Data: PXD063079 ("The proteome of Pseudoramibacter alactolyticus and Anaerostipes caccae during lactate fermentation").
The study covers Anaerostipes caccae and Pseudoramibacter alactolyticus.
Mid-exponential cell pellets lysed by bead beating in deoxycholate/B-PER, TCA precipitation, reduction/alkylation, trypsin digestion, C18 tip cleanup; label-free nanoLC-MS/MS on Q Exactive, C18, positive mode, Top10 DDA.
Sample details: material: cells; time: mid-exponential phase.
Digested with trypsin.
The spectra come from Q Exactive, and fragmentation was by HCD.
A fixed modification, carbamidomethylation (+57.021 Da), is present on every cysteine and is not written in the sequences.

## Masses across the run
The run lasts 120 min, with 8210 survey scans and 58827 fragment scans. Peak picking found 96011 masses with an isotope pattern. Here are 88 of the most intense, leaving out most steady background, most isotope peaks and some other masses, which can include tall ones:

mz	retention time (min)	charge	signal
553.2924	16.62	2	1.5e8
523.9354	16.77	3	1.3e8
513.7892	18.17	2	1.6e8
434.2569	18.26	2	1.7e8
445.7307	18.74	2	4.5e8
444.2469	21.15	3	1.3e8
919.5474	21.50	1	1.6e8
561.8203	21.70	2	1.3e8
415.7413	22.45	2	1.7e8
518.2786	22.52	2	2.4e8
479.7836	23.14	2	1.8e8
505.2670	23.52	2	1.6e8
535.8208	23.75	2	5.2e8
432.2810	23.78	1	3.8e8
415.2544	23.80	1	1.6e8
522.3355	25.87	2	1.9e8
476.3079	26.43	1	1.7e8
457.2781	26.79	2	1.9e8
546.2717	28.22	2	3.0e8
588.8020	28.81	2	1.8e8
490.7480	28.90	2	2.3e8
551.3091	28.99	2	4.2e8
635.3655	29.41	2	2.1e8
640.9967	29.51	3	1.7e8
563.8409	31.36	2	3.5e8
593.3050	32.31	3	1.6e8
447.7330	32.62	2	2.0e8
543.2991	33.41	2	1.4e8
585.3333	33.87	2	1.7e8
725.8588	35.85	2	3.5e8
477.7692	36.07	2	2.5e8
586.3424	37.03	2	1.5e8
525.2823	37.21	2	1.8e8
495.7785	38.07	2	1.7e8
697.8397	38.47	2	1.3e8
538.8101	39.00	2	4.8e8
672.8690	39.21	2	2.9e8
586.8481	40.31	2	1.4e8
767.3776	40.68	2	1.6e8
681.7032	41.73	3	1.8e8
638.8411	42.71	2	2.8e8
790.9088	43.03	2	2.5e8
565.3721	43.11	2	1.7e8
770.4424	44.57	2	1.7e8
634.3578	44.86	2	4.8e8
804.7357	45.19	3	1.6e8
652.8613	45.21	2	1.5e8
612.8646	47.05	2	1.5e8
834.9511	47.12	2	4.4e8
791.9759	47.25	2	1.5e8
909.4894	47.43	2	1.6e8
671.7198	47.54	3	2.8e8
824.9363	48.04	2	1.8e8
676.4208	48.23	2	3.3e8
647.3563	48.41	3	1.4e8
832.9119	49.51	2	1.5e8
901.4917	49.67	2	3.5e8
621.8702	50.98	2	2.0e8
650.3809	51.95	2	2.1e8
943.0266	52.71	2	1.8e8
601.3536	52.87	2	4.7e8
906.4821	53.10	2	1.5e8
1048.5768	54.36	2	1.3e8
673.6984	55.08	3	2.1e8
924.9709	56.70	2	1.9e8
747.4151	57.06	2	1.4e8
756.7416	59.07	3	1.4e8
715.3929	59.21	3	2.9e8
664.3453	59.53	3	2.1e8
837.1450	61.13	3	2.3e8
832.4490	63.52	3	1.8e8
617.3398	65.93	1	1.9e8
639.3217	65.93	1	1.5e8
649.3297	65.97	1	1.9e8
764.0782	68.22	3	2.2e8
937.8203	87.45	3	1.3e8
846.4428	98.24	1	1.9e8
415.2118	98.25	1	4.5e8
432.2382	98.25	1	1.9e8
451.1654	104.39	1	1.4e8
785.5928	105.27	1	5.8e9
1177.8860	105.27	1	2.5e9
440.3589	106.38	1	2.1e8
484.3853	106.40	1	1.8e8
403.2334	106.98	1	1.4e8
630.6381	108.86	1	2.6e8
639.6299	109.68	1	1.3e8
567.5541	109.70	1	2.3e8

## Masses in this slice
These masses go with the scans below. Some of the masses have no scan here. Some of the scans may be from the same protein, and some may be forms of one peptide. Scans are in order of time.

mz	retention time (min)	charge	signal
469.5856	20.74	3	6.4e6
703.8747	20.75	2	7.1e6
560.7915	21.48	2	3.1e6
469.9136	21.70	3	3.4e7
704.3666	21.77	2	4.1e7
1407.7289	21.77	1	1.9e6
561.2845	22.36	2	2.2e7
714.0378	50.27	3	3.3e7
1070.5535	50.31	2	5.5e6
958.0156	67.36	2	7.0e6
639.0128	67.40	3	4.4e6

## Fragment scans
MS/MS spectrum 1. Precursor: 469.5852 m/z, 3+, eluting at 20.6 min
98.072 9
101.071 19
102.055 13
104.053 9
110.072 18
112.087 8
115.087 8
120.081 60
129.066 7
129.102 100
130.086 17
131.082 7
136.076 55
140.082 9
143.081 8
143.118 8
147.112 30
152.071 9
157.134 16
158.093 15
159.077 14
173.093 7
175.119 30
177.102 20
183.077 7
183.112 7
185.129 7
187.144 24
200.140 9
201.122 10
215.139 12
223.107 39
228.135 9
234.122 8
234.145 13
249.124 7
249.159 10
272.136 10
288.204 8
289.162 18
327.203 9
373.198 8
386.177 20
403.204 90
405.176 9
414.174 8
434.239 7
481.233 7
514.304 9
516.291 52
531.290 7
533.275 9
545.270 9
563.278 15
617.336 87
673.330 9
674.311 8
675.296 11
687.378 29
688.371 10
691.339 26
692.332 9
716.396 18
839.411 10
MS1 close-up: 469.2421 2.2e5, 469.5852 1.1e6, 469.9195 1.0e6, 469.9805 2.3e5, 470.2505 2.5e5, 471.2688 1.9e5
Peaks accounted for: 403.204 (y4), 617.336 (y6), 120.081 (imm F), 516.291 (y5), 175.119 (y1), 691.339 (b6), 187.144 (internal-TI-28), 386.177 (y4-17), 101.071 (imm Q), 289.162 (y3), 716.396 (y7), 563.278 (b5), 158.093 (y1-17), 159.077 (b2), 102.055 (imm E), 215.139 (internal-TI), 201.122 (internal-VT), 272.136 (y3-17), 673.330 (b6-18), 228.135 (internal-QV), 545.270 (b5-18), 533.275 (internal-KFEQ), 200.140 (internal-QV-28), 405.176 (internal-FEQ), 112.087 (imm R-17), 674.311 (b6-17), 434.239 (b4), 131.082 (a2), 183.112 (internal-VT-18)
Match: GTKFEQVTINGGR
ID confidence: very high, 99%
Competing matches: none found

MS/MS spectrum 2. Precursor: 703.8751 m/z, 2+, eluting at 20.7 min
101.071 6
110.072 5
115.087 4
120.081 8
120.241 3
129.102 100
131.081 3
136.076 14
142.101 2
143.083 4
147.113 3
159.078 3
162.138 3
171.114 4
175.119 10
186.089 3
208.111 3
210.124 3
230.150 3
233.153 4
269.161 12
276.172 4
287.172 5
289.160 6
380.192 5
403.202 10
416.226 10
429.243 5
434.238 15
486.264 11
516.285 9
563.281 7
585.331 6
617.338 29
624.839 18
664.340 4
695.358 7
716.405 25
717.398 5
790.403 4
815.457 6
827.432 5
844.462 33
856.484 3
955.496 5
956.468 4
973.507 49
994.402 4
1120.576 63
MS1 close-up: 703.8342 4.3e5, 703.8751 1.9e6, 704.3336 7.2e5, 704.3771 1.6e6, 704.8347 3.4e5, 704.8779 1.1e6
Same neutral mass as scan 1, at another charge and at about the same time. Shared peaks include scan 1's b4, b5, y1, y3, y4, y5, y6 and y7.
Peaks accounted for: 1120.576 (y10), 973.507 (y9), 844.462 (y8), 617.338 (y6), 716.405 (y7), 624.839 (y11(2+)), 434.238 (b4), 269.161 (b3-18), 403.202 (y4), 416.226 (b4-18), 175.119 (y1), 516.285 (y5), 120.081 (imm F), 563.281 (b5), 695.358 (prec-17(2+)), 289.160 (y3), 101.071 (imm Q), 955.496 (y9-18), 287.172 (b3), 827.432 (y8-17), 276.172 (internal-KF), 790.403 (b7), 956.468 (y9-17), 230.150 (internal-TK), 131.081 (a2), 159.078 (b2)
Match: GTKFEQVTINGGR
ID confidence: very high, 99%
Competing matches: none found

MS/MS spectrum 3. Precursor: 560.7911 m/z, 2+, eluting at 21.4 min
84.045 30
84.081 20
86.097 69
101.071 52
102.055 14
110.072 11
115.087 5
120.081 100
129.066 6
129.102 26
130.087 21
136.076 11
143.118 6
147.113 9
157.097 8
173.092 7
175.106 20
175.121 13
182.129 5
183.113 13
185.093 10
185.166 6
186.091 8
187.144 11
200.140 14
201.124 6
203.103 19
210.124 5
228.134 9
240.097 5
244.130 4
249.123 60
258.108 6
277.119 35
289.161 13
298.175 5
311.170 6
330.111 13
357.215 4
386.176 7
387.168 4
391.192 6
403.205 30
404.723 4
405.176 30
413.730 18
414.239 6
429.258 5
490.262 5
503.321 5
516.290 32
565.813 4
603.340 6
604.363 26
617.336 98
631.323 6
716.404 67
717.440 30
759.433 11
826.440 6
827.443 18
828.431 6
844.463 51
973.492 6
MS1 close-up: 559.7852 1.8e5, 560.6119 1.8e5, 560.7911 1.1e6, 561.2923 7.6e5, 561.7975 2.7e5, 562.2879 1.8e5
Against scan 1, this peptide measures about 286.17 Da lighter. Recurring here: that scan's y1, y3, y4, y5, y6 and y7. Shifted by that mass: that scan's b5 to 277.119 (b2 here), b6 to 405.176 (b3 here).
Peaks accounted for: 120.081 (imm F), 617.336 (y6), 86.097 (imm L/I), 716.404 (y7), 249.123 (a2), 101.071 (imm Q), 844.463 (y8), 277.119 (b2), 516.290 (y5), 403.205 (y4), 405.176 (b3), 84.045 (imm E-18), 827.443 (y8-17), 413.730 (y8-18(2+)), 200.140 (internal-QV-28), 102.055 (imm E), 175.121 (y1), 183.113 (internal-VT-18), 289.161 (y3), 228.134 (internal-QV), 386.176 (y4-17), 258.108 (internal-EQ), 201.124 (internal-VT), 240.097 (internal-EQ-18), 387.168 (b3-18)
Match: FEQVTINGGR
ID confidence: very high, 99%
Competing matches: none found

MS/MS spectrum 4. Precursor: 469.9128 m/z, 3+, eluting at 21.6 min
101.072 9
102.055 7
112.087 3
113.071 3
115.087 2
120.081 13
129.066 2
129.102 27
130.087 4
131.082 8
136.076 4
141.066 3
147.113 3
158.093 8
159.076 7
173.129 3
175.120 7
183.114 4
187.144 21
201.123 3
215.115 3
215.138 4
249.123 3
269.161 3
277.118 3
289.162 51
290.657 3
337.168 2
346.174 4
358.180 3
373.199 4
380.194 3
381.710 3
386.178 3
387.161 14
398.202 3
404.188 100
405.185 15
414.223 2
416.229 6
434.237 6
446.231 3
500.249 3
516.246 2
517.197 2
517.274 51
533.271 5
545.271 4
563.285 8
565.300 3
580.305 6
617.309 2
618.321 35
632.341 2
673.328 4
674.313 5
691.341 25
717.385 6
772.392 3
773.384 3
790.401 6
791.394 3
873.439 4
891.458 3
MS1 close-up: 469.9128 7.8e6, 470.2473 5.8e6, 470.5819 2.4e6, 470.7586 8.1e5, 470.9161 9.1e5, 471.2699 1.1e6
Relative to scan 2, this peptide measures about 0.98 Da heavier. Recurring here: scan 2's b2, b4, b5, y1 and y3. Moved by the same mass: that scan's y4 to 404.188, y5 to 517.274, y6 to 618.321, y7 to 717.385.
Peaks accounted for: 404.188 (y4), 289.162 (y3), 517.274 (y5), 618.321 (y6), 691.341 (b6), 187.144 (internal-TI-28), 387.161 (y4-17), 120.081 (imm F), 101.072 (imm Q), 563.285 (b5), 158.093 (y1-17), 131.082 (a2), 159.076 (b2), 175.120 (y1), 102.055 (imm E), 416.229 (b4-18), 434.237 (b4), 717.385 (y7), 674.313 (b6-17), 533.271 (internal-KFEQ), 673.328 (b6-18), 545.271 (b5-18), 873.439 (b8-18), 183.114 (internal-VT-18), 346.174 (b6(2+)), 215.138 (internal-TI), 201.123 (internal-VT), 386.178 (y4-18), 446.231 (b8(2+)), 215.115 (y2-17), 112.087 (imm R-17), 249.123 (internal-FE-28), 141.066 (b2-18), 773.384 (b7-17), 891.458 (b8), 269.161 (b3-18), 772.392 (b7-18), 500.249 (y5-17), 277.118 (internal-FE), 173.129 (internal-VT-28), 617.309 (b12(2+)), 337.168 (b6-18(2+)), 414.223 (y8-18(2+))
Match: GTKFEQVTIN[Deamidated]GGR
ID confidence: very high, 99%
Competing matches: none found

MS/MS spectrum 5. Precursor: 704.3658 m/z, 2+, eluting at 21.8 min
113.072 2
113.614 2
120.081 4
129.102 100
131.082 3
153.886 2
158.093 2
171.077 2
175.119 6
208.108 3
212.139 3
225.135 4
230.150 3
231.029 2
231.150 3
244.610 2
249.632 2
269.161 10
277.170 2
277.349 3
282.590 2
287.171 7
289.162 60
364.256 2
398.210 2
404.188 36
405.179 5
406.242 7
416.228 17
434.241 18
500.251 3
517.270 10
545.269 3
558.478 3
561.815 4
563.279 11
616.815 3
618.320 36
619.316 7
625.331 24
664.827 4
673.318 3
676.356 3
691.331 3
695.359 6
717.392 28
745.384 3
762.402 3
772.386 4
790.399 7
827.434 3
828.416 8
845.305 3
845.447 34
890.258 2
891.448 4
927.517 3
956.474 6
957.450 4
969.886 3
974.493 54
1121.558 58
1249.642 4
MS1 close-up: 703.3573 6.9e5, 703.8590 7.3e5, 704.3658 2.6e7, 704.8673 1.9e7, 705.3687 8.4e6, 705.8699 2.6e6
Same neutral mass as scan 4, at another charge and at about the same time. Recurring here: that scan's b6, b8, y1, y3, y4, y5, y6 and y7.
Peaks accounted for: 289.162 (y3), 1121.558 (y10), 974.493 (y9), 618.320 (y6), 404.188 (y4), 845.447 (y8), 717.392 (y7), 625.331 (y11(2+)), 434.241 (b4), 416.228 (b4-18), 563.279 (b5), 517.270 (y5), 269.161 (b3-18), 828.416 (y8-17), 287.171 (b3), 406.242 (a4), 790.399 (b7), 956.474 (y9-18), 175.119 (y1), 695.359 (prec-18(2+)), 405.179 (internal-FEQ), 891.448 (b8), 772.386 (b7-18), 957.450 (y9-17), 1249.642 (y11), 120.081 (imm F), 691.331 (b6), 545.269 (b5-18), 212.139 (internal-TK-18), 616.815 (y11-17(2+)), 827.434 (y8-18), 673.318 (b6-18), 131.082 (a2), 230.150 (internal-TK), 500.251 (y5-17), 158.093 (y1-17)
Match: GTKFEQVTIN[Deamidated]GGR
ID confidence: very high, 99%
Competing matches: none found

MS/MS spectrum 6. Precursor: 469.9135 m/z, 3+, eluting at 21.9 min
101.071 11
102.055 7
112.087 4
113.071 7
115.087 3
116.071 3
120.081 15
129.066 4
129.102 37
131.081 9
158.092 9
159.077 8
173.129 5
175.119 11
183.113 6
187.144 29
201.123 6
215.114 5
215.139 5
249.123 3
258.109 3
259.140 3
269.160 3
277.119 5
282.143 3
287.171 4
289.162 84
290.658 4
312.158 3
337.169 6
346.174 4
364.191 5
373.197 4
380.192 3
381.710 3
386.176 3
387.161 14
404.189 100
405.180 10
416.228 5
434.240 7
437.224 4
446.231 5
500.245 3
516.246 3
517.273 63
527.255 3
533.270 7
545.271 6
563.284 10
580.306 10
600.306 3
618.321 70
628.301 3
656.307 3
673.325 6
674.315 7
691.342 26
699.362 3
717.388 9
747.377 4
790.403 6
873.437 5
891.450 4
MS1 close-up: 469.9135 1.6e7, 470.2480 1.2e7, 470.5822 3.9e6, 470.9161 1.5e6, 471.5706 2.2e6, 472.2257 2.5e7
Same neutral mass as scan 5, in a different charge state and at about the same time. Recurring here: scan 5's b7, b8, y1, y3, y4, y5, y6 and y7.
Peaks accounted for: 404.189 (y4), 289.162 (y3), 618.321 (y6), 517.273 (y5), 187.144 (internal-TI-28), 691.342 (b6), 120.081 (imm F), 387.161 (y4-17), 101.071 (imm Q), 175.119 (y1), 405.180 (internal-FEQ), 563.284 (b5), 158.092 (y1-17), 717.388 (y7), 131.081 (a2), 159.077 (b2), 533.270 (internal-KFEQ), 674.315 (b6-17), 102.055 (imm E), 434.240 (b4), 790.403 (b7), 183.113 (internal-VT-18), 673.325 (b6-18), 201.123 (internal-VT), 545.271 (b5-18), 337.169 (b6-18(2+)), 215.139 (internal-TI), 416.228 (b4-18), 446.231 (b8(2+)), 215.114 (y2-17), 277.119 (internal-FE), 173.129 (internal-VT-28), 346.174 (b6(2+)), 437.224 (b8-18(2+)), 287.171 (b3), 891.450 (b8), 112.087 (imm R-17), 249.123 (internal-FE-28), 600.306 (y6-18), 269.160 (b3-18), 259.140 (y5(2+)), 386.176 (y4-18), 282.143 (b5(2+)), 500.245 (y5-17), 258.109 (internal-EQ)
Match: GTKFEQVTIN[Deamidated]GGR
ID confidence: very high, 99%
Competing matches: none found

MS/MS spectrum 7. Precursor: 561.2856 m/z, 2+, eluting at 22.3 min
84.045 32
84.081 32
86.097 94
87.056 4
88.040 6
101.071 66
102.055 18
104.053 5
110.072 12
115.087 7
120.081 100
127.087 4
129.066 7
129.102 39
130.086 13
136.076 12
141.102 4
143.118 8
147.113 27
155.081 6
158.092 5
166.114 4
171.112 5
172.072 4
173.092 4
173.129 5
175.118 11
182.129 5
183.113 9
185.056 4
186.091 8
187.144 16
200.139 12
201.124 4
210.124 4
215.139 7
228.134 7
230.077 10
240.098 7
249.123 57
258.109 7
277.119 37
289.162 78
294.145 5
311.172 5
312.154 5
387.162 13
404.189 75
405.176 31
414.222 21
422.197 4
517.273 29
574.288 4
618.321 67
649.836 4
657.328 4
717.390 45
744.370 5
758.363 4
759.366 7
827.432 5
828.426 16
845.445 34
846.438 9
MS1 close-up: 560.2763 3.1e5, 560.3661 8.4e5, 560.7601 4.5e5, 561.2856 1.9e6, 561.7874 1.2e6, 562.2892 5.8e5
Against scan 3, this peptide measures about 0.99 Da heavier. Shared peaks include scan 3's b2, b3, y1 and y3. Shifted by that mass: that scan's y4 to 404.189, y5 to 517.273, y6 to 618.321, y7 to 717.390, y8 to 845.445.
Peaks accounted for: 120.081 (imm F), 86.097 (imm L/I), 289.162 (y3), 404.189 (y4), 618.321 (y6), 101.071 (imm Q), 249.123 (a2), 717.390 (y7), 277.119 (b2), 845.445 (y8), 84.045 (imm E-18), 405.176 (b3), 517.273 (y5), 414.222 (y8-18(2+)), 102.055 (imm E), 828.426 (y8-17), 187.144 (internal-TI-28), 200.139 (internal-QV-28), 175.118 (y1), 230.077 (internal-N[Deamidated]GG), 183.113 (internal-VT-18), 240.098 (internal-EQ-18), 228.134 (internal-QV), 215.139 (internal-TI), 258.109 (internal-EQ), 173.129 (internal-VT-28), 158.092 (y1-17), 827.432 (y8-18), 201.124 (internal-VT)
Match: FEQVTIN[Deamidated]GGR
ID confidence: very high, 99%
Competing matches: none found

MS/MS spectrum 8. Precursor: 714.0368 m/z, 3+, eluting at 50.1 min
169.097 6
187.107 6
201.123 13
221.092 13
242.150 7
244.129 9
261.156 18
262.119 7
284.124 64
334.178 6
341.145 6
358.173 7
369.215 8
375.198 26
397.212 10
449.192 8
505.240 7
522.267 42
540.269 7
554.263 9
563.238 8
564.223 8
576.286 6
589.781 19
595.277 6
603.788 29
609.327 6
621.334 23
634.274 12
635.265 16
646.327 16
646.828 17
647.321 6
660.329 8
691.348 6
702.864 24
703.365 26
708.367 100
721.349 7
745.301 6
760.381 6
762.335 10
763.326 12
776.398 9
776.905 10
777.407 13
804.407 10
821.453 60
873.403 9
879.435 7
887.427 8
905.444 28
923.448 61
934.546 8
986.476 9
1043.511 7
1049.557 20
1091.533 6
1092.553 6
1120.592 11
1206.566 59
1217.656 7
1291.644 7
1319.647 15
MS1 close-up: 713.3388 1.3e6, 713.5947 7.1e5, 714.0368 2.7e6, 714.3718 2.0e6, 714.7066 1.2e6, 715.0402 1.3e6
Peaks accounted for: 708.367 (y6), 284.124 (internal-PAD), 923.448 (b9), 821.453 (y7), 1206.566 (b12), 522.267 (y4), 603.788 (b12(2+)), 905.444 (b9-18), 375.198 (y3), 621.334 (y5), 1049.557 (y9), 261.156 (y2), 1319.647 (b13), 221.092 (b2), 201.123 (internal-IS), 1120.592 (y10), 244.129 (y2-17), 934.546 (y8), 660.329 (b13(2+)), 358.173 (y3-17), 262.119 (internal-FN), 1291.644 (a13), 1217.656 (y11), 721.349 (b7), 505.240 (y4-17), 187.107 (internal-SV), 691.348 (y6-17), 1091.533 (b11), 595.277 (b12-17(2+)), 169.097 (internal-PA), 334.178 (b3), 760.381 (b15(2+)), 609.327 (y11(2+))
Match: YGLGSKDTTPADIISVFNNK
ID confidence: very high, 99%
Competing matches: none found

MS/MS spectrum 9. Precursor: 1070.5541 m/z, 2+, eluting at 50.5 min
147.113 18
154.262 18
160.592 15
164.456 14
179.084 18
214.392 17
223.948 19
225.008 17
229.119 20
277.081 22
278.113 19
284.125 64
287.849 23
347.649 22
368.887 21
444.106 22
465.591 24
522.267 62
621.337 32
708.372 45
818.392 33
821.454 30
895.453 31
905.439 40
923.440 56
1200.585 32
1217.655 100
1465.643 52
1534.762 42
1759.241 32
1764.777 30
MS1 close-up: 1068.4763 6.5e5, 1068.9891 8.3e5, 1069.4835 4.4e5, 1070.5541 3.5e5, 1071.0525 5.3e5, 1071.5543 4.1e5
Same neutral mass as scan 8, at another charge and at about the same time. Recurring here: scan 8's b9, y4, y5, y6, y7 and y11.
Peaks accounted for: 1217.655 (y11), 284.125 (internal-PAD), 522.267 (y4), 923.440 (b9), 708.372 (y6), 1534.762 (y14), 905.439 (b9-18), 621.337 (y5), 895.453 (y17-17(2+)), 821.454 (y7), 229.119 (internal-DI), 147.113 (y1)
Match: YGLGSKDTTPADIISVFNNK
ID confidence: high, 90%
Competing matches: none found

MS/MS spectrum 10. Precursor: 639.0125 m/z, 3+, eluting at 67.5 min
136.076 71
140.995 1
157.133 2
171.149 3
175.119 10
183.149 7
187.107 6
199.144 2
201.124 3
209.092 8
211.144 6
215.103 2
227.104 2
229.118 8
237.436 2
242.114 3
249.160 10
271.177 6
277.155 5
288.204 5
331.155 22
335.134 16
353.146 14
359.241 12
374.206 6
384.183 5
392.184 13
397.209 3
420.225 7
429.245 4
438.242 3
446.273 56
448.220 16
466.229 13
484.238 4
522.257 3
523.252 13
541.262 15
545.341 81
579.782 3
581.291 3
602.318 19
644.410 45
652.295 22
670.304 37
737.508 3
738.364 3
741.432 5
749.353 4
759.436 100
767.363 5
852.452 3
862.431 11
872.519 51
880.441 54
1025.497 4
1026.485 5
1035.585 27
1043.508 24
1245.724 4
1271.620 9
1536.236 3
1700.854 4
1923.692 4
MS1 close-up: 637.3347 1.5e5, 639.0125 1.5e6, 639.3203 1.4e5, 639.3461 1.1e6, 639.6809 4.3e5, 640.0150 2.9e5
Peaks accounted for: 759.436 (y7), 545.341 (y5), 136.076 (imm Y), 446.273 (y4), 880.441 (b9), 872.519 (y8), 644.410 (y6), 670.304 (b7), 1035.585 (y9), 1043.508 (b10), 652.295 (b7-18), 602.318 (internal-PLYLD), 541.262 (b6), 353.146 (b4-18), 392.184 (internal-YLD), 466.229 (b5-18), 523.252 (b6-18), 359.241 (y3), 862.431 (b9-18), 175.119 (y1), 249.160 (internal-LY-28), 1271.620 (b12), 229.118 (internal-LD), 209.092 (b2-18), 183.149 (internal-PL-28), 271.177 (y2-17), 211.144 (internal-PL), 374.206 (internal-PLY), 187.107 (internal-VS), 767.363 (b8), 288.204 (y2), 741.432 (y7-18), 277.155 (internal-LY), 1025.497 (b10-18), 484.238 (b5), 1245.724 (y11), 749.353 (b8-18), 429.245 (y4-17), 242.114 (internal-PGS), 852.452 (a9), 171.149 (internal-VV-28), 397.209 (internal-LGEP), 201.124 (internal-SL), 215.103 (internal-DV), 199.144 (internal-VV), 227.104 (b2)
Match: EPGSLGEPLYLDVVSALR
ID confidence: very high, 98%
Competing matches: none found

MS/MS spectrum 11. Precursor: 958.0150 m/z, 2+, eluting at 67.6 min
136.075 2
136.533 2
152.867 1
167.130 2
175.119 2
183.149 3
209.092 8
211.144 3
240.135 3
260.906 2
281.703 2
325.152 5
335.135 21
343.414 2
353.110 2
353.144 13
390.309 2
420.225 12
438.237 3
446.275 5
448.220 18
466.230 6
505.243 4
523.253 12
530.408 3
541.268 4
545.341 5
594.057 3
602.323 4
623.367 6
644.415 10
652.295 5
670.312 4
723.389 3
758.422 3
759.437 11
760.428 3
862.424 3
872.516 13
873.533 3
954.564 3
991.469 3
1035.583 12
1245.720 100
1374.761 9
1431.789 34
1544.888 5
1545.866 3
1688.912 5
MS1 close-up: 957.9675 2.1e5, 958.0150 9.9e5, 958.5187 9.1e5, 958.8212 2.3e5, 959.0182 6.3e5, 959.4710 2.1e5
The same neutral mass as scan 10, in a different charge state and at about the same time. The peaks in common include scan 10's y1, y4, y5, y6, y7, y8, y9 and y11.
Peaks accounted for: 1245.720 (y11), 1431.789 (y13), 872.516 (y8), 353.144 (b4-18), 523.253 (b6-18), 1035.583 (y9), 759.437 (y7), 644.415 (y6), 1374.761 (y12), 209.092 (b2-18), 623.367 (y11(2+)), 466.230 (b5-18), 1688.912 (y16), 545.341 (y5), 652.295 (b7-18), 1544.888 (y14), 446.275 (y4), 670.312 (b7), 541.268 (b6), 602.323 (internal-PLYLD), 183.149 (internal-PL-28), 862.424 (b9-18), 211.144 (internal-PL), 175.119 (y1), 136.075 (imm Y)
Match: EPGSLGEPLYLDVVSALR
ID confidence: very high, 99%
Competing matches: none found

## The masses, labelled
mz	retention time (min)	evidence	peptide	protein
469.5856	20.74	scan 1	GTKFEQVTINGGR	nifJ
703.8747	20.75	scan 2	GTKFEQVTINGGR	nifJ
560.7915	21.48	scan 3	FEQVTINGGR	nifJ
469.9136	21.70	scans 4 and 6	GTKFEQVTIN[Deamidated]GGR	nifJ
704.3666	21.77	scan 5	GTKFEQVTIN[Deamidated]GGR	nifJ
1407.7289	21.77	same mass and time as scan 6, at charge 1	GTKFEQVTIN[Deamidated]GGR	nifJ
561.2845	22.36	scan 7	FEQVTIN[Deamidated]GGR	nifJ
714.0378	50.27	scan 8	YGLGSKDTTPADIISVFNNK	nifJ
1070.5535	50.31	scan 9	YGLGSKDTTPADIISVFNNK	nifJ
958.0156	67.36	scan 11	EPGSLGEPLYLDVVSALR	nifJ
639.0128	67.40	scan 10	EPGSLGEPLYLDVVSALR	nifJ

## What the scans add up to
- Scans 1, 2, 3, 4, 5, 6, 7, 8, 9, 10 and 11: 4 peptides of Pyruvate:ferredoxin oxidoreductase (nifJ, B0MBA7, Anaerostipes caccae). These scans cover residues 332-382 of its 1174 residues.